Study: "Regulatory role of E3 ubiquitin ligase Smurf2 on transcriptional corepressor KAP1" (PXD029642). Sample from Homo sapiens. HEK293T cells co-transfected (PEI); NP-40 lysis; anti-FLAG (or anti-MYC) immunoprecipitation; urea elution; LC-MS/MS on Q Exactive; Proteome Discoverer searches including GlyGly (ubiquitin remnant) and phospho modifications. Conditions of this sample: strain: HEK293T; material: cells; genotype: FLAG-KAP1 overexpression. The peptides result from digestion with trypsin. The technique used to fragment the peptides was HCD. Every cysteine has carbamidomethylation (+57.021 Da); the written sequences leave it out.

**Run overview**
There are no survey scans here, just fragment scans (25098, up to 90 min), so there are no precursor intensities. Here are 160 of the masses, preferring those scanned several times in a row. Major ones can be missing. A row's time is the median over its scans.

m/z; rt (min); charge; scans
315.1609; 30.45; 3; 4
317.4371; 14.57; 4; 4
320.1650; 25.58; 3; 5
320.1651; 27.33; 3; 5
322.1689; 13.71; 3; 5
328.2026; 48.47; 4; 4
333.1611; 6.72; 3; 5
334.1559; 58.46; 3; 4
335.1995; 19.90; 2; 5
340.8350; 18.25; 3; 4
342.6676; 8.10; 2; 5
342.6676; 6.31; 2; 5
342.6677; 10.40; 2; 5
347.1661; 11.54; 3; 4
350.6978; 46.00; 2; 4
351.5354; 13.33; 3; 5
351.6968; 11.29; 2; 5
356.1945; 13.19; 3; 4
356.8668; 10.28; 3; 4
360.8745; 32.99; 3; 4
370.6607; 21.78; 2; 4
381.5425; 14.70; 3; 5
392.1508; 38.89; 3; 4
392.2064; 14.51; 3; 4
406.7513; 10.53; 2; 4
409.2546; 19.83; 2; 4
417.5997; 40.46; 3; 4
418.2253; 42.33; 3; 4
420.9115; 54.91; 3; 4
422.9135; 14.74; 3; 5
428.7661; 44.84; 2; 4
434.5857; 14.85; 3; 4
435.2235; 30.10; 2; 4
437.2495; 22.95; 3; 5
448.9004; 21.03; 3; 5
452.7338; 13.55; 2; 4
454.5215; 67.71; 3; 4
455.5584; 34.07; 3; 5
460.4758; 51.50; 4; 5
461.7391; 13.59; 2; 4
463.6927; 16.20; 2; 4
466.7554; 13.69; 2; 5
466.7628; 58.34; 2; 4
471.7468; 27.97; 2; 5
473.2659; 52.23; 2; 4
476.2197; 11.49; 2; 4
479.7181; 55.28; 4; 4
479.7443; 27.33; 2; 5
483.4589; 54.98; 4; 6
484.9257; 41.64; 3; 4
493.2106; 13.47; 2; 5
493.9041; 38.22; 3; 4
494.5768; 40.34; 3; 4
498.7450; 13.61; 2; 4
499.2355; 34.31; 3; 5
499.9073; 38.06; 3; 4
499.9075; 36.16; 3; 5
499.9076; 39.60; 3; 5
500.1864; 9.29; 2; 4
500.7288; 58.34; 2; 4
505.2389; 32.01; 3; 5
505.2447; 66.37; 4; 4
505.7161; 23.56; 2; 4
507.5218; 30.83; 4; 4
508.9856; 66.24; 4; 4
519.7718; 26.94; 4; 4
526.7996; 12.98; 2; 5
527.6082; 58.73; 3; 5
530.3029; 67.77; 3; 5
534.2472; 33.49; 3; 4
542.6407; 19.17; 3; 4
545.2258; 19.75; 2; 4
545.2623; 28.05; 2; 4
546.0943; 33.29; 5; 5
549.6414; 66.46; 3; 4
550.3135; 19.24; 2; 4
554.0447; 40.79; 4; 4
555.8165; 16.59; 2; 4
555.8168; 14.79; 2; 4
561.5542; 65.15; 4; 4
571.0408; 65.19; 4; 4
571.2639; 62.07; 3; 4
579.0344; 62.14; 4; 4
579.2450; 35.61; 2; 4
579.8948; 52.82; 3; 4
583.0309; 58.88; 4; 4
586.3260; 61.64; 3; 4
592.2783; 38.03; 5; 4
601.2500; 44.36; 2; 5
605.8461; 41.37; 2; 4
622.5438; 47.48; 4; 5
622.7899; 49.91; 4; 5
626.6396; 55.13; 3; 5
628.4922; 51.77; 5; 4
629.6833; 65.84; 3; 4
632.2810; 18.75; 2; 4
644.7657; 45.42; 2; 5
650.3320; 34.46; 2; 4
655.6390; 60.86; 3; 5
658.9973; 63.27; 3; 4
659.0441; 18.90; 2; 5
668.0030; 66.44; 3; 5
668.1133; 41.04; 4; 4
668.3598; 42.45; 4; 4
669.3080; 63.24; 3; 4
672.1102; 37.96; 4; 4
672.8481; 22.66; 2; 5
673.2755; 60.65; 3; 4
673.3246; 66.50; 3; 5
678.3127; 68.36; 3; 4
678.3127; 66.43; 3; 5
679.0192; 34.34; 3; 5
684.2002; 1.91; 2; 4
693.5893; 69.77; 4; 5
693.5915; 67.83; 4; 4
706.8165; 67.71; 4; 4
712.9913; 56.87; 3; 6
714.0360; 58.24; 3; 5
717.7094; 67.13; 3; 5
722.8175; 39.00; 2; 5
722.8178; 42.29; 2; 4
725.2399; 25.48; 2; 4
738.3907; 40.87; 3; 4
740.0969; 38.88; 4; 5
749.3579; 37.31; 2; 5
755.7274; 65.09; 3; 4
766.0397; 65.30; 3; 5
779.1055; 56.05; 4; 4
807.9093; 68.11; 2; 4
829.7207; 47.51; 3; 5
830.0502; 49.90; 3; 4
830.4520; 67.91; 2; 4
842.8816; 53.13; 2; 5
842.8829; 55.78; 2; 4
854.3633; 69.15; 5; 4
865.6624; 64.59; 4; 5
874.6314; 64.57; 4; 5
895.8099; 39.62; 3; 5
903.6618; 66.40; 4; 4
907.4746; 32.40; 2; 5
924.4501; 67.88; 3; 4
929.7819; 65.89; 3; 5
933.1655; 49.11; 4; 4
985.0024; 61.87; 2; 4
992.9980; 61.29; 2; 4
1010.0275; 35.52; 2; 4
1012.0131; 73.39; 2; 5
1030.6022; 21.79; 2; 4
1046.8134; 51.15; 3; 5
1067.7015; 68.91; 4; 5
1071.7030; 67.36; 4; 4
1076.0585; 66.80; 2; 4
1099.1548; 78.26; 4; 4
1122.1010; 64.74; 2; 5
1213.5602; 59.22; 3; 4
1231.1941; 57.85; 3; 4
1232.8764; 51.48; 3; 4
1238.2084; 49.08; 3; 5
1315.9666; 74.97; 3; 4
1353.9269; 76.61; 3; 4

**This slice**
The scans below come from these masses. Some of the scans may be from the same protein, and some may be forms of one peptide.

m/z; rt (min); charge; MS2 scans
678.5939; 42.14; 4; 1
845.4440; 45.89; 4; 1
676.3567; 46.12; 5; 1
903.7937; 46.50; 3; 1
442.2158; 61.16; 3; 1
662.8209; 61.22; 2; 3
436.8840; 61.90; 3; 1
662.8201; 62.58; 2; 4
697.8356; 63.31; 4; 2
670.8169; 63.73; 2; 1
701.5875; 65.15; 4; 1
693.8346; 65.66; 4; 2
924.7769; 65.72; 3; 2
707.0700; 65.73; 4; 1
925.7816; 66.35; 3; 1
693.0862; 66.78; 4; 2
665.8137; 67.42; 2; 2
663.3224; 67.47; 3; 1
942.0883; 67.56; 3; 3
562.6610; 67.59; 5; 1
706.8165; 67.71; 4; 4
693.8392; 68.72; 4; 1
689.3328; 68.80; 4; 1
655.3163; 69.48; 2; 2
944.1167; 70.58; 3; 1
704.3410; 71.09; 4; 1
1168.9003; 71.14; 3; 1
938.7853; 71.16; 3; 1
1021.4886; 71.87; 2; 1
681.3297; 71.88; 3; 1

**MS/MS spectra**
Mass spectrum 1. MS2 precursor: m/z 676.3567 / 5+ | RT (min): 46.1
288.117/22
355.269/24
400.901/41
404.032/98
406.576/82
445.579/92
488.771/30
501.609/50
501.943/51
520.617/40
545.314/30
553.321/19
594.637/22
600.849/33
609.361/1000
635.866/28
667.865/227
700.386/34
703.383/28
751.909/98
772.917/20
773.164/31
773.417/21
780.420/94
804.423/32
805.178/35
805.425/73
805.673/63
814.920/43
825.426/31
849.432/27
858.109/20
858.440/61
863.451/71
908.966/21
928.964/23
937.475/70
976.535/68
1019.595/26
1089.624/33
Sequence: SAEAFGKIVAERPGTNSTGPAPM(+15.99)APPRAPGPLSK at M+2 - 85%
Protein: Transcription intermediary factor 1-beta (TRIM28, Q13263)
Matched peaks:
667.865,y(13)(2+)
751.909,y(15)(2+)
780.420,y(16)(2+)
445.579,y(13)(3+)
805.425,b(8) isotope
937.475,b(19)(2+)
858.440,b(17)(2+)
501.943,y(15)(3+) isotope
501.609,y(15)(3+)
814.920,b(16)(2+)
520.617,y(16)(3+)
804.423,b(8)
635.866,y(13)-64(2+)
703.383,y(14)(2+)
849.432,b(17)-18(2+)
1019.595,y(10)
928.964,b(19)-17(2+)
288.117,b(3)
908.966,b(18)(2+)
858.109,y(26)(3+)

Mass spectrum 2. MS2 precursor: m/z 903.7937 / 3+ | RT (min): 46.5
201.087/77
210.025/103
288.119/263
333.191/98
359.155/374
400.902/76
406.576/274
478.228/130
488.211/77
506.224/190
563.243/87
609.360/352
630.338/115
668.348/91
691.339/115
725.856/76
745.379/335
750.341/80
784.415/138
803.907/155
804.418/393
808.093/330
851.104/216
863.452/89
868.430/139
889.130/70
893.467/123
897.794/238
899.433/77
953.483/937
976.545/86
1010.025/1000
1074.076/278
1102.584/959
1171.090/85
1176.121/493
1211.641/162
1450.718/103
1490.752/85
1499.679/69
Sequence: SAEAFGKIVAERPGTNSTGPAPMAPPR - 90%
Protein: Transcription intermediary factor 1-beta (TRIM28, Q13263)
Matched peaks:
1010.025,y(20)(2+)
1102.584,y(22)(2+)
953.483,y(19)(2+)
1176.121,y(23)(2+)
804.418,b(8)
359.155,b(4)
808.093,y(24)(3+)
1074.076,y(21)(2+)
288.119,b(3)
897.794,prec-18(3+)
851.104,y(25)(3+)
506.224,b(5)
1211.641,y(24)(2+)
803.907,y(16)(2+)
868.430,y(17)(2+)
478.228,a(5)
893.467,y(9)
691.339,b(7)
630.338,b(12)(2+)
1450.718,y(15)
333.191,FGK internal
668.348,y(6)
563.243,b(6)
1171.090,b(24)(2+)
201.087,AE internal
488.211,b(5)-18
725.856,y(15)(2+)

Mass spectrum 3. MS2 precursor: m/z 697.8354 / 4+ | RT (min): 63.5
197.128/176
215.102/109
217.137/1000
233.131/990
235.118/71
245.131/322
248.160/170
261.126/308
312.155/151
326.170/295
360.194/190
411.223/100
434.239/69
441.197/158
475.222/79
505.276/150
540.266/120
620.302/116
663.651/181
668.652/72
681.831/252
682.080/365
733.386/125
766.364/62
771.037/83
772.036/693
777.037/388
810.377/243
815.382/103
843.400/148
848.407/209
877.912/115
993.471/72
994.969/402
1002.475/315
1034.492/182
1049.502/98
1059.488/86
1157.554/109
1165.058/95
Sequence: M(+15.99)IVDPVEPHGEMKFQWDLN(+0.98)AWTK - 99%
Protein: Transcription intermediary factor 1-beta (TRIM28, Q13263)
Matched peaks:
233.131,a(2)
772.036,y(19)(3+)
994.969,y(16)(2+)
682.080,prec-64(4+) isotope
261.126,b(2)
326.170,PVE internal
681.831,prec-64(4+)
810.377,y(20)(3+)
848.407,y(7)
360.194,b(3)
1034.492,b(9)
663.651,y(16)(3+)
197.128,b(2)-64
248.160,y(2)
441.197,DPVE internal
312.155,VDP internal
505.276,y(4)
843.400,y(21)(3+)
733.386,y(6)
620.302,y(5)
877.912,b(15)(2+)
1157.554,y(19)(2+)
215.102,VD internal
411.223,b(4)-64
1059.488,y(17)(2+)
475.222,b(4)
235.118,PH internal
434.239,y(3)

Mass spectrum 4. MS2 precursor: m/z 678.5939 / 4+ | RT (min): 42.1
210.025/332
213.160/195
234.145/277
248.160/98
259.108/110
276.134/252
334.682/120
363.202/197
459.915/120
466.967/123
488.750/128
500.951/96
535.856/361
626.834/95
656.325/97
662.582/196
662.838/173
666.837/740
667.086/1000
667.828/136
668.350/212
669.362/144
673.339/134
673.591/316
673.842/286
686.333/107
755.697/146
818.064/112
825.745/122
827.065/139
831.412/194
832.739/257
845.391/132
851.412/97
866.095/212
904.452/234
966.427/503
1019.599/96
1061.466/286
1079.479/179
Sequence: unidentified

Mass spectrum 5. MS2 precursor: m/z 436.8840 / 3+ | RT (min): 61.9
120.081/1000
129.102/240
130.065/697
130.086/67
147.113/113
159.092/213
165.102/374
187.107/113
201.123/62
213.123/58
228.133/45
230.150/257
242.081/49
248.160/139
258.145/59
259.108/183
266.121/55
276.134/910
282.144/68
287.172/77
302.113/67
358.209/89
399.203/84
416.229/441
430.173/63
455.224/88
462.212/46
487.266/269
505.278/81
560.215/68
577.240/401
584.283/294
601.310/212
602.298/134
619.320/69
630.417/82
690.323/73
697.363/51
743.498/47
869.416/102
Sequence: FQWDLNAWTK - 99%
Protein: Transcription intermediary factor 1-beta (TRIM28, Q13263)
Matched peaks:
120.081,F immonium
276.134,b(2)
416.229,y(3)-18
577.240,b(4)
487.266,y(4)-18
230.150,y(2)-18
129.102,y(1)-18
159.092,W immonium
601.310,y(5)-18
259.108,b(2)-17
248.160,y(2)
602.298,y(5)-17
147.113,y(1)
505.278,y(4)
690.323,b(5)
619.320,y(5)
560.215,b(4)-17
302.113,WD internal
130.086,y(1)-17
430.173,QWD internal
462.212,b(3)
228.133,LN internal

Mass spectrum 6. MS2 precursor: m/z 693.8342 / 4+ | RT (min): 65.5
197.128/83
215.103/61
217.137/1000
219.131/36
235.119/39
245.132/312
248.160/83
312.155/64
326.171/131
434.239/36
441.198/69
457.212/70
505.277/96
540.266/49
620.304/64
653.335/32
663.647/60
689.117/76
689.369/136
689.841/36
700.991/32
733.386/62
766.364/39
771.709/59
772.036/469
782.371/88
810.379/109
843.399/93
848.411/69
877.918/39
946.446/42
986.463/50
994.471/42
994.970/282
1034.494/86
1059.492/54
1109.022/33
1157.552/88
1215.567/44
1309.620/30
Compared with scan 3, the neutral mass is about 16.00 Da lighter. The peaks in common include that scan's y(7), y(16)(2+), y(16)(3+), y(17)(2+), y(19)(2+), y(19)(3+), y(20)(3+) and y(21)(3+).
Sequence: MIVDPVEPHGEMKFQWDLN(+0.98)AWTK - 99%
Protein: Transcription intermediary factor 1-beta (TRIM28, Q13263)
Matched peaks:
217.137,a(2)
772.036,y(19)(3+)
245.132,b(2)
994.970,y(16)(2+)
326.171,PVE internal
810.379,y(20)(3+)
505.277,y(4)
843.399,y(21)(3+)
1157.552,y(19)(2+)
1034.494,y(8)
248.160,y(2)
197.128,PV internal
848.411,y(7)
441.198,DPVE internal
312.155,VDP internal
620.304,y(5)
733.386,y(6)
215.103,VD internal
663.647,y(16)(3+)
1059.492,y(17)(2+)
986.463,y(16)-17(2+)
946.446,y(15)(2+)
877.918,y(14)(2+)
235.119,PH internal
434.239,y(3)
1109.022,y(18)(2+)
1309.620,y(10)

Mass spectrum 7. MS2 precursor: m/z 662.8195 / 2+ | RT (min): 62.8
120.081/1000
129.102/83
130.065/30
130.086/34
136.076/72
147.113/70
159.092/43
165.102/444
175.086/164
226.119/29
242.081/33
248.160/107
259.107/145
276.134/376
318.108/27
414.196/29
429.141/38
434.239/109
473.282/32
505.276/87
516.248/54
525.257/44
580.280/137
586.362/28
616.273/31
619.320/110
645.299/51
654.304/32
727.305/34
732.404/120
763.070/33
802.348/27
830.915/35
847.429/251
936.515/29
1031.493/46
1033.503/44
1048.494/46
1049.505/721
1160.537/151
Against scan 5, the neutral mass is about 15.99 Da heavier. Recurring here: that scan's b(2), y(1), y(2), y(4) and y(5).
Sequence: FQW(+15.99)DLNAWTK - 90%
Protein: Transcription intermediary factor 1-beta (TRIM28, Q13263)
Matched peaks:
120.081,F immonium
1049.505,y(8)
276.134,b(2)
847.429,y(7)
259.107,b(2)-17
580.280,y(9)-18(2+)
732.404,y(6)
619.320,y(5)
434.239,y(3)
248.160,y(2)
505.276,y(4)
129.102,y(1)-18
147.113,y(1)
516.248,y(8)-18(2+)
1031.493,y(8)-18
525.257,y(8)(2+)
159.092,W immonium
130.086,y(1)-17
654.304,prec-17(2+)
414.196,DLNA internal
802.348,b(6)-18
318.108,W(+15.99)D internal

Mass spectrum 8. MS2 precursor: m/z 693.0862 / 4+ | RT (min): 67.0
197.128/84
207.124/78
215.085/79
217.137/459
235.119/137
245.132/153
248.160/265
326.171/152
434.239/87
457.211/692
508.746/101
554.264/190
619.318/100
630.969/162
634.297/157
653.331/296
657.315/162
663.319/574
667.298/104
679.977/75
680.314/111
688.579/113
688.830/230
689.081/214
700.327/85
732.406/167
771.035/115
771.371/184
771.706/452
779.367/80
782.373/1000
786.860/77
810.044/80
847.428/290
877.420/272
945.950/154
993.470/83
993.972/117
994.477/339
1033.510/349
Against scan 7, the neutral mass is about 1444.69 Da heavier. Shared peaks include that scan's y(2), y(3), y(5), y(6) and y(7).
Sequence: M(+15.99)IVD(-18.01)PVEPHGEMKFQWDLNAWTK - 80%
Protein: Transcription intermediary factor 1-beta (TRIM28, Q13263), if the peptide is right
Matched peaks:
782.373,b(7)
457.211,b(4)
663.319,y(16)(3+)
771.706,y(19)(3+)
1033.510,y(8)
994.477,y(16)(2+)
653.331,b(6)
847.428,y(7)
877.420,y(14)(2+)
248.160,y(2)
688.830,prec-17(4+)
689.081,prec-17(4+) isotope
554.264,b(5)
732.406,y(6)
630.969,y(15)(3+)
945.950,y(15)(2+)
326.171,PVE internal
235.119,PH internal
688.579,prec-18(4+)
680.314,PHGEMK internal
667.298,b(12)(2+)
508.746,b(9)(2+)
619.318,y(5)
434.239,y(3)
197.128,b(2)-64
779.367,b(20)(3+)
207.124,PH-28 internal
679.977,b(17)(3+)

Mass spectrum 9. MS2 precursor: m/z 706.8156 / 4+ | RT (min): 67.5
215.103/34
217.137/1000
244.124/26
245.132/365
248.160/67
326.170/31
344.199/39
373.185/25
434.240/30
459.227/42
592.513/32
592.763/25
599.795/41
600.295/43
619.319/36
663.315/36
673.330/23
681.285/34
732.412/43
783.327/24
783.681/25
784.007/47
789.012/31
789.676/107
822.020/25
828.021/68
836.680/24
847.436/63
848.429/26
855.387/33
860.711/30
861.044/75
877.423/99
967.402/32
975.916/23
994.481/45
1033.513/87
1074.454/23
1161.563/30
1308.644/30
Relative to scan 6, the neutral mass is about 51.93 Da heavier. Recurring here: that scan's b(2), y(2) and y(3). Moved by the same mass, divided by the ion's charge: that scan's y(21)(3+) to 860.711.
Sequence: MIVDPVEPHGEMKFQWDLNAWTK with an iron(III) ion in place of three protons (+52.911 Da) (unlocalised) - 90%
Protein: Transcription intermediary factor 1-beta (TRIM28, Q13263)
Matched peaks:
217.137,a(2)
245.132,b(2)
877.423,y(14)(2+)
1033.513,y(8)
861.044,y(21)(3+) isotope
248.160,y(2)
847.436,y(7)
994.481,y(16)(2+)
732.412,y(6)
459.227,b(4)
344.199,b(3)
619.319,y(5)
663.315,y(16)(3+)
215.103,VD internal
434.240,y(3)
1161.563,y(9)
860.711,y(21)(3+)
1308.644,y(10)

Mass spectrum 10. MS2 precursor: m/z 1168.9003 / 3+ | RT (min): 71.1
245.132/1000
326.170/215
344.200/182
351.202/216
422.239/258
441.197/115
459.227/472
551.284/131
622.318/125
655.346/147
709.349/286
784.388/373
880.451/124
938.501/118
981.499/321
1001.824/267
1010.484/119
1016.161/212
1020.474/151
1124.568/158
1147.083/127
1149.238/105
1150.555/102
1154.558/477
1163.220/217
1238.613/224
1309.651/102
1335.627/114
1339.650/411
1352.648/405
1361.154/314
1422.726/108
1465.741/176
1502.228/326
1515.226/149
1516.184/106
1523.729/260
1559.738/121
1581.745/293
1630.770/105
Relative to scan 9, the neutral mass is about 680.45 Da heavier. Shared peaks include scan 9's b(2), b(3) and b(4).
Sequence: MIVDPVEPHGEMKFQWDLNAWTK(+43.01)SAEAFGK - 90%
Protein: Transcription intermediary factor 1-beta (TRIM28, Q13263)
Matched peaks:
245.132,b(2)
459.227,b(4)
1352.648,y(12)
784.388,b(7)
981.499,y(9)
1361.154,y(23)(2+)
709.349,y(7)
1523.729,y(26)(2+)
422.239,y(4)
1238.613,y(11)
1163.220,prec-17(3+)
351.202,y(3)
326.170,PVE internal
344.200,b(3)
1465.741,y(13)
1020.474,b(17)(2+)
1515.226,y(26)-17(2+)
655.346,b(6)
551.284,y(5)
622.318,y(6)
880.451,y(8)
441.197,DPVE internal
1630.770,y(28)(2+)
1150.555,y(10)-17

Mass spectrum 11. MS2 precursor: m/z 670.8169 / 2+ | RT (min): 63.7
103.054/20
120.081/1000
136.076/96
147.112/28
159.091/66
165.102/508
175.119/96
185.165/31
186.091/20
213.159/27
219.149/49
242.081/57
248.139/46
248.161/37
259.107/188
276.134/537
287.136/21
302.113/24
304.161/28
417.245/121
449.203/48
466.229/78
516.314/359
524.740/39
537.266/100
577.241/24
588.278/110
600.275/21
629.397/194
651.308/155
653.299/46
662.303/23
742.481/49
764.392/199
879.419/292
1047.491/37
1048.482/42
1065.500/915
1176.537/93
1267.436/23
Compared with scan 5, the neutral mass is about 31.99 Da heavier. The peaks in common include that scan's b(2), b(4), y(1) and y(2). Shifted by that mass: scan 5's y(4) to 537.266, y(5) to 651.308.
Sequence: FQWDLNAW(+31.99)TK - 90%
Protein: Transcription intermediary factor 1-beta (TRIM28, Q13263)
Matched peaks:
120.081,F immonium
1065.500,y(8)
276.134,b(2)
879.419,y(7)
764.392,y(6)
259.107,b(2)-17
651.308,y(5)
588.278,y(9)-18(2+)
537.266,y(4)
1176.537,y(9)-17
466.229,y(3)
159.091,W immonium
449.203,y(3)-17
248.139,a(2)
1048.482,y(8)-17
524.740,y(8)-17(2+)
248.161,y(2)
1047.491,y(8)-18
147.112,y(1)
577.241,b(4)
302.113,WD internal
662.303,prec-17(2+)

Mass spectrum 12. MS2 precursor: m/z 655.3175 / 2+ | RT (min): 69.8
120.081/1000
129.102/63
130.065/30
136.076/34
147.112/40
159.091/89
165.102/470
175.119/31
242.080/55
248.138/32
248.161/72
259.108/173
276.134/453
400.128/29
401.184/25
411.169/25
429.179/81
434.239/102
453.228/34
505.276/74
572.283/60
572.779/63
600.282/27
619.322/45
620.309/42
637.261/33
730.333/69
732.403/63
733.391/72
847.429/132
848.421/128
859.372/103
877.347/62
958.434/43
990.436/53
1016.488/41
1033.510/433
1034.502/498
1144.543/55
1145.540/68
Relative to scan 5, this peptide measures about 0.99 Da heavier. Recurring here: scan 5's b(2), y(1), y(2) and y(4). Moved by the same mass: scan 5's y(5) to 620.309.
Sequence: FQWDLN(+0.98)AWTK - 65%; or FQWDLNAWTK at M+1 - 20%
The extra dalton could be deamidation or an isotope peak.
Protein: Transcription intermediary factor 1-beta (TRIM28, Q13263)
Matched peaks (top candidate):
120.081,F immonium
1034.502,y(8)
276.134,b(2)
259.108,b(2)-17
848.421,y(7)
859.372,b(7)-17
434.239,y(3)
159.091,W immonium
505.276,y(4)
248.161,y(2)
733.391,y(6)
1145.540,y(9)-17
572.779,y(9)-18(2+)
129.102,y(1)-18
1144.543,y(9)-18
620.309,y(5)
1016.488,y(8)-18
147.112,y(1)
248.138,a(2)

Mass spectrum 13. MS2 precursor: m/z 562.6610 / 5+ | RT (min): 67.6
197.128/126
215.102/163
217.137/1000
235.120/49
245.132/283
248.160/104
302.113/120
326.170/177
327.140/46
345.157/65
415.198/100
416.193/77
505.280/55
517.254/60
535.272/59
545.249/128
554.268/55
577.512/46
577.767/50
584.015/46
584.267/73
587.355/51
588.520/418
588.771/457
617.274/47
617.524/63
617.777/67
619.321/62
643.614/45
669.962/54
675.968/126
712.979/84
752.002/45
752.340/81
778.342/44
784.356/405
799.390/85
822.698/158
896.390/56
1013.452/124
Relative to scan 9, the neutral mass is about 14.96 Da lighter. Recurring here: scan 9's b(2), y(2) and y(5).
Sequence: MIVDPVEPHGEMKFQWDLNAWTK plus a calcium ion in place of two protons (+37.947 Da), site not determined - 90%
Protein: Transcription intermediary factor 1-beta (TRIM28, Q13263)
Matched peaks:
217.137,a(2)
784.356,y(19)(3+)
245.132,b(2)
326.170,PVE internal
215.102,VD internal
822.698,y(20)(3+)
197.128,PV internal
675.968,y(16)(3+)
1013.452,y(16)(2+)
302.113,WD internal
248.160,y(2)
415.198,WDL internal
752.340,y(18)(3+) isotope
619.321,y(5)
517.254,y(8)(2+)
535.272,MKFQ internal
896.390,y(14)(2+)
505.280,y(4)
235.120,PH internal
752.002,y(18)(3+)
643.614,y(15)(3+)

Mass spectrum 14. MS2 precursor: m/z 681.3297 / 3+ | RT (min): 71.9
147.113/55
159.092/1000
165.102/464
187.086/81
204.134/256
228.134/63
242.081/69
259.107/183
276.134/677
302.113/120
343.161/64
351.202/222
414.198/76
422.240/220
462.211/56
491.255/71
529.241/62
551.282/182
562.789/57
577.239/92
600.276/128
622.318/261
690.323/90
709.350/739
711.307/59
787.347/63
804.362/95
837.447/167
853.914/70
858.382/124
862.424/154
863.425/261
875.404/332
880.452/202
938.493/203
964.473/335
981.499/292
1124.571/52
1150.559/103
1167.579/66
Compared with scan 10, this peptide measures about 1462.71 Da lighter. Shared peaks include scan 10's y(3), y(4), y(5), y(6), y(7), y(8) and y(9).
Sequence: FQWDLNAWTK(+43.01)SAEAFGK - 90%
Protein: Transcription intermediary factor 1-beta (TRIM28, Q13263)
Matched peaks:
159.092,W immonium
709.350,y(7)
276.134,b(2)
964.473,y(9)-17
875.404,b(7)
981.499,y(9)
622.318,y(6)
863.425,y(8)-17
204.134,y(2)
351.202,y(3)
422.240,y(4)
880.452,y(8)
259.107,b(2)-17
551.282,y(5)
858.382,b(7)-17
302.113,WD internal
1150.559,y(10)-17
804.362,b(6)
577.239,b(4)
690.323,b(5)
414.198,DLNA internal
491.255,y(9)(2+)
1167.579,y(10)
343.161,DLN internal
228.134,LN internal
787.347,b(6)-17
529.241,WDLN internal
462.211,b(3)
147.113,y(1)

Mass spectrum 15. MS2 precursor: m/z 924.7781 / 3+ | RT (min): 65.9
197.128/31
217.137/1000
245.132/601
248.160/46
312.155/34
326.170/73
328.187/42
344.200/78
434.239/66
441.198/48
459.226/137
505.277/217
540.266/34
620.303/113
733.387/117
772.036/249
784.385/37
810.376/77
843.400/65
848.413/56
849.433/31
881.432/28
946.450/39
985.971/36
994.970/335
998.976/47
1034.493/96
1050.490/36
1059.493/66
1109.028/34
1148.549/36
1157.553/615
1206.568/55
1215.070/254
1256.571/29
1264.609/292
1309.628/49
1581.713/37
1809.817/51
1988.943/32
The same neutral mass as scan 6, at another charge and at about the same time. Recurring here: scan 6's y(10), y(15)(2+), y(16)(2+), y(17)(2+), y(18)(2+), y(19)(2+), y(20)(3+) and y(21)(3+).
Sequence: MIVDPVEPHGEMKFQWDLN(+0.98)AWTK - 99%
Protein: Transcription intermediary factor 1-beta (TRIM28, Q13263)
Matched peaks:
217.137,a(2)
1157.553,y(19)(2+)
245.132,b(2)
994.970,y(16)(2+)
1264.609,y(21)(2+)
1215.070,y(20)(2+)
505.277,y(4)
459.226,b(4)
733.387,y(6)
620.303,y(5)
1034.493,y(8)
344.200,b(3)
810.376,y(20)(3+)
326.170,PVE internal
1059.493,y(17)(2+)
434.239,y(3)
843.400,y(21)(3+)
848.413,y(7)
1309.628,y(10)
441.198,DPVE internal
248.160,y(2)
328.187,IVD internal
946.450,y(15)(2+)
784.385,b(7)
985.971,y(16)-18(2+)
1050.490,y(17)-18(2+)
1148.549,y(19)-18(2+)
1109.028,y(18)(2+)
312.155,VDP internal
1988.943,y(16)
197.128,PV internal

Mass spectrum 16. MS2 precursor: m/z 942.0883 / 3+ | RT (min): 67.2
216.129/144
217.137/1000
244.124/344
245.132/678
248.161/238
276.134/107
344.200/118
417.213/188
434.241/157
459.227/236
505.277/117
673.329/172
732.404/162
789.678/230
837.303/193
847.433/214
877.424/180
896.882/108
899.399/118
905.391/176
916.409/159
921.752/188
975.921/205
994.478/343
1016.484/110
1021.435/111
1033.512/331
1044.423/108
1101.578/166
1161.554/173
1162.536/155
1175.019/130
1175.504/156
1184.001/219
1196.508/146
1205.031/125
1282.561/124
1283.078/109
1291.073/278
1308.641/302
The same neutral mass as scan 9, in a different charge state and at about the same time. A modification may sit on another residue here, which would move the fragments between the two sites. Recurring here: scan 9's y(2), y(3), y(6), y(7), y(8), y(10), y(14)(2+) and y(16)(2+).
Sequence: MIVDPVEPHGEMKFQWDLNAWTK with an iron(III) ion in place of three protons (+52.911 Da) (unlocalised) - 90%
Protein: Transcription intermediary factor 1-beta (TRIM28, Q13263)
Matched peaks:
217.137,a(2)
245.132,b(2)
994.478,y(16)(2+)
1033.512,y(8)
1308.641,y(10)
248.161,y(2)
847.433,y(7)
837.303,b(7)
417.213,y(3)-17
877.424,y(14)(2+)
732.404,y(6)
434.241,y(3)
344.200,b(3)
505.277,y(4)
1016.484,y(8)-17
276.134,FQ internal

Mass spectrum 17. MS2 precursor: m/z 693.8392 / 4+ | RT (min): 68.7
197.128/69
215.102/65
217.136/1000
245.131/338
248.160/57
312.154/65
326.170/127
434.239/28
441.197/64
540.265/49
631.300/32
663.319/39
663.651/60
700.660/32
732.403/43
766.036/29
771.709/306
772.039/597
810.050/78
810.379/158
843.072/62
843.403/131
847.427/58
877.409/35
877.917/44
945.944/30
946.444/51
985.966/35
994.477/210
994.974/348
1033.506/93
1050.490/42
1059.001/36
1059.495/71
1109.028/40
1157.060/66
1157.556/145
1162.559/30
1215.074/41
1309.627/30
Same neutral mass as scan 15, at another charge, but 3 min later. A modification may sit on another residue here, which would move the fragments between the two sites. Shared peaks include that scan's y(15)(2+), y(16)(2+), y(17)(2+), y(18)(2+), y(19)(2+), y(20)(2+), y(20)(3+) and y(21)(3+).
Sequence: MIVDPVEPHGEMKFQ(+0.98)WDLNAWTK - 90%
Protein: Transcription intermediary factor 1-beta (TRIM28, Q13263)
Matched peaks:
217.136,a(2)
772.039,y(19)(3+)
994.974,y(16)(2+)
245.131,b(2)
810.379,y(20)(3+)
1157.556,y(19)(2+)
843.403,y(21)(3+)
326.170,PVE internal
1033.506,y(8)
1059.495,y(17)(2+)
197.128,PV internal
215.102,VD internal
312.154,VDP internal
441.197,DPVE internal
663.651,y(16)(3+)
847.427,y(7)
248.160,y(2)
946.444,y(15)(2+)
877.917,y(14)(2+)
732.403,y(6)
1050.490,y(17)-18(2+)
1215.074,y(20)(2+)
1109.028,y(18)(2+)
985.966,y(16)-18(2+)
631.300,y(15)(3+)
1309.627,y(10)
1162.559,y(9)
434.239,y(3)

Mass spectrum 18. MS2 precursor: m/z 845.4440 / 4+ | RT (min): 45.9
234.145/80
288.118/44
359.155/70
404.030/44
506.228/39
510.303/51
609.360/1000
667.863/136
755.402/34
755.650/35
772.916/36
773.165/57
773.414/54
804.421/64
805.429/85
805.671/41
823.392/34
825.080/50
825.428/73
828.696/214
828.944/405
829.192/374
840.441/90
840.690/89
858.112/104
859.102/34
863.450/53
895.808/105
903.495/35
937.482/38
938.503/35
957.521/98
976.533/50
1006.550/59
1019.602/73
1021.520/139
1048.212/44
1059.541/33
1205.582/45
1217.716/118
Sequence: SAEAFGKIVAERPGTNSTGPAPM(+15.99)APPRAPGPLSK at M+3 - 85%
Protein: Transcription intermediary factor 1-beta (TRIM28, Q13263)
Matched peaks:
828.944,prec-64(4+) isotope
829.192,prec-64(4+) 2nd isotope
828.696,prec-64(4+)
1021.520,b(21)(2+)
667.863,y(13)(2+)
895.808,y(27)(3+)
858.112,y(26)(3+)
957.521,y(29)(3+)
840.441,prec-17(4+)
840.690,prec-17(4+) isotope
805.429,b(8) isotope
234.145,y(2)
1019.602,y(10)
359.155,b(4)
804.421,b(8)
1006.550,y(30)(3+)
773.165,y(31)(4+) isotope
773.414,y(31)(4+) 2nd isotope
510.303,y(10)(2+)
825.080,y(25)(3+)
1048.212,b(32)(3+)
288.118,b(3)
506.228,b(5)
937.482,b(19)(2+)
772.916,y(31)(4+)
938.503,y(28)(3+)
903.495,b(9)

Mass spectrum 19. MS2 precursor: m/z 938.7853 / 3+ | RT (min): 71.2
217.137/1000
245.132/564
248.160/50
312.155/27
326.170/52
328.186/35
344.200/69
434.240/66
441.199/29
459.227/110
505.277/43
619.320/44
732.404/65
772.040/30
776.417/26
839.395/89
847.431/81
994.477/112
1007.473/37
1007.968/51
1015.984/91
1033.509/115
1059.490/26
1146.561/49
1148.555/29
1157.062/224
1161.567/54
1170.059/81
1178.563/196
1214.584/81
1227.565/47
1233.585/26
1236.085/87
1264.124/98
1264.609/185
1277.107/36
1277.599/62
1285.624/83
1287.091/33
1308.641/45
Relative to scan 10, this peptide measures about 690.34 Da lighter. Shared peaks include that scan's b(2), b(3) and b(4). Shifted by that mass, divided by the ion's charge: scan 10's y(23)(2+) to 1015.984 (y(16)(2+) here), y(26)(2+) to 1178.563 (y(19)(2+) here).
Sequence: MIVDPVEPHGEMK(+43.01)FQWDLNAWTK - 85%
Protein: Transcription intermediary factor 1-beta (TRIM28, Q13263)
Matched peaks:
217.137,a(2)
245.132,b(2)
1178.563,y(19)(2+)
1033.509,y(8)
459.227,b(4)
1015.984,y(16)(2+)
1236.085,y(20)(2+)
1170.059,y(19)-17(2+)
847.431,y(7)
344.200,b(3)
434.240,y(3)
732.404,y(6)
1277.599,y(21)-17(2+) isotope
1161.567,y(9)
326.170,PVE internal
1007.968,y(16)-17(2+) isotope
248.160,y(2)
1227.565,y(20)-17(2+)
1308.641,y(10)
619.320,y(5)
505.277,y(4)
1007.473,y(16)-17(2+)
1277.107,y(21)-17(2+)
328.186,IVD internal
441.199,DPVE internal
312.155,VDP internal

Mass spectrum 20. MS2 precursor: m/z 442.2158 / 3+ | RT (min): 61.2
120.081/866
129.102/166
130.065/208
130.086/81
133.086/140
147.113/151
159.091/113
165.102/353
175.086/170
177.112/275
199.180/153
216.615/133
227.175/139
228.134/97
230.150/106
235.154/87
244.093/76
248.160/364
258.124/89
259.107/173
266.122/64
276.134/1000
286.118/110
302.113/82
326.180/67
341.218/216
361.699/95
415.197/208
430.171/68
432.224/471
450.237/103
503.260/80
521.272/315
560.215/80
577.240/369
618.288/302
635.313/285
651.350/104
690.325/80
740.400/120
The same neutral mass as scan 7, in a different charge state, but 2 min earlier. A modification may sit on another residue here, which would move the fragments between the two sites. Recurring here: scan 7's b(2), y(1) and y(2).
Sequence: FQWDLNAW(+15.99)TK - 90%
Protein: Transcription intermediary factor 1-beta (TRIM28, Q13263)
Matched peaks:
276.134,b(2)
120.081,F immonium
432.224,y(3)-18
577.240,b(4)
248.160,y(2)
521.272,y(4)
618.288,y(5)-17
635.313,y(5)
415.197,WDL internal
259.107,b(2)-17
129.102,y(1)-18
147.113,y(1)
216.615,y(3)-18(2+)
159.091,W immonium
230.150,y(2)-18
450.237,y(3)
228.134,LN internal
258.124,b(2)-18
302.113,WD internal
130.086,y(1)-17
503.260,y(4)-18
560.215,b(4)-17
690.325,b(5)
430.171,QWD internal

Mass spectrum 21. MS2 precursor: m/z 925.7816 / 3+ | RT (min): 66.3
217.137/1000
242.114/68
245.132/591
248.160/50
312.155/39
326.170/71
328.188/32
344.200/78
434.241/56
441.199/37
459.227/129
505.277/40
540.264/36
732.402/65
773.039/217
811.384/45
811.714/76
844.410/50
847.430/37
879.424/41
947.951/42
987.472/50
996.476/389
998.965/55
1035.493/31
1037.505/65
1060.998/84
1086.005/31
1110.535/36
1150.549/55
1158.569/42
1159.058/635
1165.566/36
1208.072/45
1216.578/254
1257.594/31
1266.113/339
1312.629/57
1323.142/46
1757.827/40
Against scan 17, the neutral mass is about 3.00 Da heavier. Shared peaks include scan 17's b(2), y(2), y(3), y(6) and y(7). Shifted by that mass, divided by the ion's charge: scan 17's y(9) to 1165.566, y(10) to 1312.629, y(14)(2+) to 879.424, y(15)(2+) to 947.951, y(16)(2+) to 996.476.
Sequence: MIVDPVEPHGEMKFQW(+3.99)DLNAWTK - 90%
Protein: Transcription intermediary factor 1-beta (TRIM28, Q13263)
Matched peaks:
217.137,a(2)
1159.058,y(19)(2+)
245.132,b(2)
996.476,y(16)(2+)
1266.113,y(21)(2+)
1216.578,y(20)(2+)
459.227,b(4)
1060.998,y(17)(2+)
344.200,b(3)
811.714,y(20)(3+) isotope
326.170,PVE internal
732.402,y(6)
1037.505,y(8)
1312.629,y(10)
434.241,y(3)
1150.549,y(19)-17(2+)
987.472,y(16)-18(2+)
844.410,y(21)(3+)
248.160,y(2)
811.384,y(20)(3+)
1208.072,y(20)-17(2+)
947.951,y(15)(2+)
879.424,y(14)(2+)
1757.827,y(14)
505.277,y(4)
312.155,VDP internal
441.199,DPVE internal
847.430,y(7)
1165.566,y(9)
1110.535,y(18)(2+)
328.188,IVD internal
1257.594,y(21)-17(2+)

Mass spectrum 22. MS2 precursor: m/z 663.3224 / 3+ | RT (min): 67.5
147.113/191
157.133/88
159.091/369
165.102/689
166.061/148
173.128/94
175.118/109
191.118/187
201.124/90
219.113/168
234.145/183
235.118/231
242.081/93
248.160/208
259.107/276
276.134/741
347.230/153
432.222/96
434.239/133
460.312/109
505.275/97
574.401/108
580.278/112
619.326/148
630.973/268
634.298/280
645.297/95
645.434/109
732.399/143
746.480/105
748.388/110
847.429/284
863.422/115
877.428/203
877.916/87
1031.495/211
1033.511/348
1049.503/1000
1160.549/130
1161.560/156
Compared with scan 5, the neutral mass is about 679.32 Da heavier. Recurring here: that scan's y(1), y(2), y(4) and y(5).
Sequence: PHGEMKFQWDLNAWTK - 99%
Protein: Transcription intermediary factor 1-beta (TRIM28, Q13263)
Matched peaks:
159.091,W immonium
1033.511,y(8)
847.429,y(7)
630.973,y(15)(3+)
235.118,b(2)
248.160,y(2)
877.428,y(14)(2+)
147.113,y(1)
1161.560,y(9)
619.326,y(5)
732.399,y(6)
434.239,y(3)
505.275,y(4)

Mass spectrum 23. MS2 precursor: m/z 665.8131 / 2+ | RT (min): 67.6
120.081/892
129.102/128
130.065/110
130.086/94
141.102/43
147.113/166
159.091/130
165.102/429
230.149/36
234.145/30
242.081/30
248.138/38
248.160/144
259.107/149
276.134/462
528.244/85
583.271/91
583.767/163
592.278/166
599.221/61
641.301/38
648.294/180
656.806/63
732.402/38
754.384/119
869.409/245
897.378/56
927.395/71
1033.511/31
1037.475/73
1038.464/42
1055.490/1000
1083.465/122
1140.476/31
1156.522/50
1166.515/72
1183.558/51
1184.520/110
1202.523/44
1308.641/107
Relative to scan 5, this peptide measures about 21.98 Da heavier. The peaks in common include that scan's b(2), y(1) and y(2). Shifted by that mass: that scan's b(4) to 599.221.
Sequence: FQWDLNAWTK + a sodium ion in place of a proton (+21.982 Da) (site open) - 90%
Protein: Transcription intermediary factor 1-beta (TRIM28, Q13263)
Matched peaks:
1055.490,y(8)
120.081,F immonium
276.134,b(2)
869.409,y(7)
147.113,y(1)
592.278,y(9)(2+)
583.767,y(9)-17(2+)
259.107,b(2)-17
248.160,y(2)
159.091,W immonium
129.102,y(1)-18
1083.465,b(8)
1184.520,b(9)
130.086,y(1)-17
583.271,y(9)-18(2+)
528.244,y(8)(2+)
1037.475,y(8)-18
656.806,prec-18(2+)
599.221,b(4)
897.378,b(7)
1183.558,y(9)
1156.522,a(9)
1038.464,y(8)-17
732.402,y(6)
248.138,a(2)
230.149,y(2)-18

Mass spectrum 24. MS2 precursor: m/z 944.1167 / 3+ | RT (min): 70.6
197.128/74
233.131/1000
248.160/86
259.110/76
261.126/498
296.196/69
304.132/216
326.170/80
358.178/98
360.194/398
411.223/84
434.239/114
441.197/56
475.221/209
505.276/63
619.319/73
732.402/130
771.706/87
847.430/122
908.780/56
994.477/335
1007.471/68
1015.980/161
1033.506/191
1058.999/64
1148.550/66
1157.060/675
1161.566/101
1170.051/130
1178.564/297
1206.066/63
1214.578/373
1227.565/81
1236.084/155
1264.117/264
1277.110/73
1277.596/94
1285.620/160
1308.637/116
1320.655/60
Sequence: unknown

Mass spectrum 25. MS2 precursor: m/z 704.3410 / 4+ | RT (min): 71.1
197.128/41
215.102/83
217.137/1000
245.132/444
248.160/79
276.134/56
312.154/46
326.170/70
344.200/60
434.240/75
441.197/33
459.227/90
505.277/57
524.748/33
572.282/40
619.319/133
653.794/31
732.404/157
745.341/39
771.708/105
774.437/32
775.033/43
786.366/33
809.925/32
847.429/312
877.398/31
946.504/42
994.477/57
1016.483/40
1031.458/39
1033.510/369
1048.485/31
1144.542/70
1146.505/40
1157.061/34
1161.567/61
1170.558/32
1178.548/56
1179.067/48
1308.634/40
The same neutral mass and time as scan 19, whose y(4), y(5), y(6), y(7), y(8), y(9), y(10) and y(19)(2+) recur. So this is probably the same peptide, although on its own this scan gives no match.
Sequence: no peptide assigned

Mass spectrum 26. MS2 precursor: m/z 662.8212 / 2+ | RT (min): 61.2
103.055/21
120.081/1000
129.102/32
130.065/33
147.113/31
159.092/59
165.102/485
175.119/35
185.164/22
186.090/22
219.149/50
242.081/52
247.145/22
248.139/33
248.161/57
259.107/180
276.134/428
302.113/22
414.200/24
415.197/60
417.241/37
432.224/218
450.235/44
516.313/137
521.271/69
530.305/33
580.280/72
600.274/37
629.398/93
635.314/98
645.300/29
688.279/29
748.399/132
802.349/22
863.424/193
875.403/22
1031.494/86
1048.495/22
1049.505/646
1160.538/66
Same neutral mass as scan 20, in a different charge state and at about the same time. Shared peaks include scan 20's b(2), y(1), y(2), y(3), y(4) and y(5).
Sequence: FQWDLNAW(+15.99)TK - 90%
Protein: Transcription intermediary factor 1-beta (TRIM28, Q13263)
Matched peaks:
120.081,F immonium
1049.505,y(8)
276.134,b(2)
432.224,y(3)-18
863.424,y(7)
259.107,b(2)-17
748.399,y(6)
635.314,y(5)
1031.494,y(8)-18
580.280,y(9)-18(2+)
521.271,y(4)
415.197,WDL internal
159.092,W immonium
248.161,y(2)
450.235,y(3)
248.139,a(2)
129.102,y(1)-18
147.113,y(1)
414.200,DLNA internal
302.113,WD internal
875.403,b(7)

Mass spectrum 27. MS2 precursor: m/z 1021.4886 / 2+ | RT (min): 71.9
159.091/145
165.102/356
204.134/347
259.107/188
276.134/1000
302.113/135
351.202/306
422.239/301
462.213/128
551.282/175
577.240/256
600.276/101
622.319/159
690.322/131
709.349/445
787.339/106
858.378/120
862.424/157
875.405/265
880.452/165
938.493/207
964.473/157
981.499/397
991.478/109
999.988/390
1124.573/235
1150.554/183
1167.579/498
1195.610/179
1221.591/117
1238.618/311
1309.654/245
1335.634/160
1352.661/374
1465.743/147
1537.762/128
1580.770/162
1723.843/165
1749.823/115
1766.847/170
Same neutral mass as scan 14, in a different charge state and at about the same time. The peaks in common include scan 14's y(3), y(4), y(5), y(6), y(7), y(8), y(9) and y(10).
Sequence: FQWDLNAWTK(+43.01)SAEAFGK - 90%
Protein: Transcription intermediary factor 1-beta (TRIM28, Q13263)
Matched peaks:
276.134,b(2)
1167.579,y(10)
709.349,y(7)
981.499,y(9)
1352.661,y(12)
204.134,y(2)
1238.618,y(11)
351.202,y(3)
422.239,y(4)
875.405,b(7)
577.240,b(4)
259.107,b(2)-17
1150.554,y(10)-17
551.282,y(5)
1766.847,y(15)
880.452,y(8)
1580.770,y(14)
1335.634,y(12)-17
622.319,y(6)
964.473,y(9)-17
1465.743,y(13)
159.091,W immonium
302.113,WD internal
690.322,b(5)
462.213,b(3)
858.378,b(7)-17
1221.591,y(11)-17
1749.823,y(15)-17
787.339,b(6)-17

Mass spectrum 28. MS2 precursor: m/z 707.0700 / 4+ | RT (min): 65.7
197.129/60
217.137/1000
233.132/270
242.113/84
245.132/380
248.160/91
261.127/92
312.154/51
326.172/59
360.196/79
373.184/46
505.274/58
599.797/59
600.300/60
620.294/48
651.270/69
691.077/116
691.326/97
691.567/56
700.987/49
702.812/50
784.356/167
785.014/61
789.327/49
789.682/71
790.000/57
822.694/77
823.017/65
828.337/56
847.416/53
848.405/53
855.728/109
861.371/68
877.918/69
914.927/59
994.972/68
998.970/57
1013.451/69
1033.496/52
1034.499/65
Sequence: M(+15.99)IVDPVEPHGEMKFQWDLNAWTK and a calcium ion in place of two protons (+37.947 Da), position not fixed by the fragments - 25%; or MIVDPVEPHGEM(+15.99)KFQWDLNAWTK plus a calcium ion in place of two protons (+37.947 Da), site not determined - 5%
The fragments leave the site open.
Protein: Transcription intermediary factor 1-beta (TRIM28, Q13263), if the peptide is right
Matched peaks (top candidate):
233.132,a(2)
784.356,y(19)(3+)
691.077,prec-64(4+)
855.728,y(21)(3+)
691.326,prec-64(4+) isotope
261.127,b(2)
248.160,y(2)
360.196,b(3)
822.694,y(20)(3+)
1013.451,y(16)(2+)
1034.499,b(9)
197.129,b(2)-64
326.172,PVE internal
505.274,y(4)
847.416,y(7)
1033.496,y(8)
312.154,VDP internal
702.812,prec-17(4+)

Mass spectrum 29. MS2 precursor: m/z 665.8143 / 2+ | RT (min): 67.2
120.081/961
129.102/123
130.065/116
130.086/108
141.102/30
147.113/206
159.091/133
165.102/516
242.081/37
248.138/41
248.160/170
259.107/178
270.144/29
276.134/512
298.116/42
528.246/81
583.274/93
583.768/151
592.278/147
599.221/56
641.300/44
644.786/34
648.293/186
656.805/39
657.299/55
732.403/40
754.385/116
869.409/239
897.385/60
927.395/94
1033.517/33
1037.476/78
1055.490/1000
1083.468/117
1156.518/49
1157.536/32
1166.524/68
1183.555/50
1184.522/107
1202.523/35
The same precursor as scan 23 and at about the same time. Shared peaks include scan 23's y(1), y(2), y(6), y(7), y(8), y(8)(2+), y(9) and y(9)(2+).
Sequence: FQWDLNAWTK, carrying a sodium ion in place of a proton (+21.982 Da) at an undetermined site - 90%
Protein: Transcription intermediary factor 1-beta (TRIM28, Q13263)
Matched peaks:
1055.490,y(8)
120.081,F immonium
276.134,b(2)
869.409,y(7)
147.113,y(1)
259.107,b(2)-17
248.160,y(2)
583.768,y(9)-17(2+)
592.278,y(9)(2+)
159.091,W immonium
129.102,y(1)-18
1083.468,b(8)
130.086,y(1)-17
1184.522,b(9)
583.274,y(9)-18(2+)
528.246,y(8)(2+)
1037.476,y(8)-18
897.385,b(7)
599.221,b(4)
657.299,prec-17(2+)
1183.555,y(9)
1156.518,a(9)
248.138,a(2)
732.403,y(6)
656.805,prec-18(2+)

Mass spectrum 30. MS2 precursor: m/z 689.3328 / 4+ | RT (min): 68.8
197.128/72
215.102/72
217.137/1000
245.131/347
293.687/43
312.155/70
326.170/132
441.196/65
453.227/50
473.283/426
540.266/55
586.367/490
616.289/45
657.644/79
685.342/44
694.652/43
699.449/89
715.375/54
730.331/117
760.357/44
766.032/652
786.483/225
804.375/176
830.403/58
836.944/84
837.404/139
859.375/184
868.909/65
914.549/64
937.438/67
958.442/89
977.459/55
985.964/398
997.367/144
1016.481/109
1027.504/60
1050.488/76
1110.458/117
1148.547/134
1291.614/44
Compared with scan 6, this peptide measures about 18.01 Da lighter. Recurring here: that scan's b(2). Shifted by that mass, divided by the ion's charge: scan 6's y(6) to 715.375, y(7) to 830.403, y(8) to 1016.481, y(10) to 1291.614, y(14)(2+) to 868.909.
Sequence: MIVDPVEPHGEMKFQWDLN(-17.03)AWTK - 70%
Protein: Transcription intermediary factor 1-beta (TRIM28, Q13263), if the peptide is right
Matched peaks:
217.137,a(2)
766.032,y(19)(3+)
985.964,y(16)(2+)
245.131,b(2)
804.375,y(20)(3+)
837.404,y(21)(3+)
1148.547,y(19)(2+)
326.170,PVE internal
1016.481,y(8)
657.644,y(16)(3+)
1050.488,y(17)(2+)
197.128,PV internal
215.102,VD internal
312.155,VDP internal
937.438,y(15)(2+)
868.909,y(14)(2+)
441.196,DPVE internal
830.403,y(7)
977.459,y(16)-17(2+)
715.375,y(6)
1291.614,y(10)

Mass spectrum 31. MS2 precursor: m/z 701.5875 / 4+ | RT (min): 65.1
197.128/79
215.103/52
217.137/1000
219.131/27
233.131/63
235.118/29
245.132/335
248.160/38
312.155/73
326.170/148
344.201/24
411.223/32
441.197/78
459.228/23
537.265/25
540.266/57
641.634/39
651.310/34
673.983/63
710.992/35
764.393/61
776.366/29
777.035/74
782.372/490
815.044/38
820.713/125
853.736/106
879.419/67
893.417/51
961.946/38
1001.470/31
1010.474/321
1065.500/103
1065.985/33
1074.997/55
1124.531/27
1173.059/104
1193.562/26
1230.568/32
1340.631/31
Compared with scan 11, the neutral mass is about 1462.70 Da heavier. Shared peaks include scan 11's y(2), y(4), y(5), y(6), y(7) and y(8).
Sequence: MIVDPVEPHGEMKFQWDLNAW(+31.99)TK - 85%
Protein: Transcription intermediary factor 1-beta (TRIM28, Q13263)
Matched peaks:
217.137,a(2)
782.372,y(19)(3+)
245.132,b(2)
1010.474,y(16)(2+)
326.170,PVE internal
820.713,y(20)(3+)
853.736,y(21)(3+)
1173.059,y(19)(2+)
1065.500,y(8)
197.128,PV internal
441.197,DPVE internal
312.155,VDP internal
879.419,y(7)
673.983,y(16)(3+)
764.393,y(6)
1074.997,y(17)(2+)
215.103,VD internal
893.417,y(14)(2+)
641.634,y(15)(3+)
961.946,y(15)(2+)
248.160,y(2)
651.310,y(5)
1065.985,y(17)-18(2+)
1230.568,y(20)(2+)
411.223,VDPV internal
1001.470,y(16)-18(2+)
1340.631,y(10)
235.118,PH internal
1124.531,y(18)(2+)
1193.562,y(9)
537.265,y(4)
344.201,b(3)
459.228,b(4)

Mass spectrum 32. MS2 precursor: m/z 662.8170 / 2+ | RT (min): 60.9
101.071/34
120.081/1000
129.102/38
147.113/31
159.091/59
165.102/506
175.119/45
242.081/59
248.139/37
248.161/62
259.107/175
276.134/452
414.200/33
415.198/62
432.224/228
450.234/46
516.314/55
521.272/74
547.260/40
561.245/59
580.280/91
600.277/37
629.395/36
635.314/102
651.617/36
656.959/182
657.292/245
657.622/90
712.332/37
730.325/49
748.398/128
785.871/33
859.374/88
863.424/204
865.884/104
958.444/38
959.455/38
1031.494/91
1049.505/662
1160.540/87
Same precursor as scan 7, but 2 min earlier. A modification may sit on another residue here, which would move the fragments between the two sites. Recurring here: scan 7's b(2), y(1), y(2) and y(8).
Sequence: FQWDLNAW(+15.99)TK - 90%
Protein: Transcription intermediary factor 1-beta (TRIM28, Q13263)
Matched peaks:
120.081,F immonium
1049.505,y(8)
276.134,b(2)
432.224,y(3)-18
863.424,y(7)
259.107,b(2)-17
748.398,y(6)
635.314,y(5)
580.280,y(9)-18(2+)
1031.494,y(8)-18
1160.540,y(9)-17
521.272,y(4)
248.161,y(2)
415.198,WDL internal
159.091,W immonium
450.234,y(3)
129.102,y(1)-18
248.139,a(2)
101.071,Q immonium
414.200,DLNA internal
147.113,y(1)

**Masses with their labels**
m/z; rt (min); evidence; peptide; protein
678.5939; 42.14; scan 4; unlabelled; -
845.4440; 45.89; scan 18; SAEAFGKIVAERPGTNSTGPAPM(+15.99)APPRAPGPLSK at M+3; TRIM28
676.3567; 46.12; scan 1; SAEAFGKIVAERPGTNSTGPAPM(+15.99)APPRAPGPLSK at M+2; TRIM28
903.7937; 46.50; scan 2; SAEAFGKIVAERPGTNSTGPAPMAPPR; TRIM28
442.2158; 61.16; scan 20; FQWDLNAW(+15.99)TK; TRIM28
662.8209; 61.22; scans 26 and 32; FQWDLNAW(+15.99)TK; TRIM28
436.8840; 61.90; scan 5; FQWDLNAWTK; TRIM28
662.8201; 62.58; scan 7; FQW(+15.99)DLNAWTK; TRIM28
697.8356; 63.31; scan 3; M(+15.99)IVDPVEPHGEMKFQWDLN(+0.98)AWTK; TRIM28
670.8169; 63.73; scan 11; FQWDLNAW(+31.99)TK; TRIM28
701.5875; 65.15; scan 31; MIVDPVEPHGEMKFQWDLNAW(+31.99)TK; TRIM28
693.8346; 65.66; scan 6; MIVDPVEPHGEMKFQWDLN(+0.98)AWTK; TRIM28
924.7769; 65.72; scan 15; MIVDPVEPHGEMKFQWDLN(+0.98)AWTK; TRIM28
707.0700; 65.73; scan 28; M(+15.99)IVDPVEPHGEMKFQWDLNAWTK with a calcium ion in place of two protons (+37.947 Da); the site is not settled (only a guess); TRIM28, if the peptide is right
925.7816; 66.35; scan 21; MIVDPVEPHGEMKFQW(+3.99)DLNAWTK; TRIM28
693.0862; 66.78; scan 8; M(+15.99)IVD(-18.01)PVEPHGEMKFQWDLNAWTK (uncertain); TRIM28, if the peptide is right
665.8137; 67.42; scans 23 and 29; FQWDLNAWTK + a sodium ion in place of a proton (+21.982 Da) (site open); TRIM28
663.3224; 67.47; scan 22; PHGEMKFQWDLNAWTK; TRIM28
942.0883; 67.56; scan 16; MIVDPVEPHGEMKFQWDLNAWTK with an iron(III) ion in place of three protons (+52.911 Da); the site is not settled; TRIM28
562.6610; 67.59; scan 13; MIVDPVEPHGEMKFQWDLNAWTK and a calcium ion in place of two protons (+37.947 Da), position not fixed by the fragments; TRIM28
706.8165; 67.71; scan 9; MIVDPVEPHGEMKFQWDLNAWTK and an iron(III) ion in place of three protons (+52.911 Da), position not fixed by the fragments; TRIM28
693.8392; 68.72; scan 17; MIVDPVEPHGEMKFQ(+0.98)WDLNAWTK; TRIM28
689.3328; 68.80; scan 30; MIVDPVEPHGEMKFQWDLN(-17.03)AWTK (uncertain); TRIM28, if the peptide is right
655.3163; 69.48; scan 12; FQWDLN(+0.98)AWTK (uncertain); TRIM28
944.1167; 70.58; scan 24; unlabelled; -
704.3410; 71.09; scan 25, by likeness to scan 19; MIVDPVEPHGEMK(+43.01)FQWDLNAWTK; TRIM28
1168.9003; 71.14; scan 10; MIVDPVEPHGEMKFQWDLNAWTK(+43.01)SAEAFGK; TRIM28
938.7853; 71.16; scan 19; MIVDPVEPHGEMK(+43.01)FQWDLNAWTK; TRIM28
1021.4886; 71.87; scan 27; FQWDLNAWTK(+43.01)SAEAFGK; TRIM28
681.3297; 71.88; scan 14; FQWDLNAWTK(+43.01)SAEAFGK; TRIM28

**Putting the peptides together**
- Scans 1, 2, 3, 5, 6, 7, 9, 10, 11, 12, 13, 14, 15, 16, 17, 18, 19, 20, 21, 22, 23, 26, 27, 29, 31 and 32: 7 peptides of Transcription intermediary factor 1-beta (TRIM28, Q13263). These scans cover residues 378-434 of its 835 residues. Scans 8, 28 and 30 may belong here too.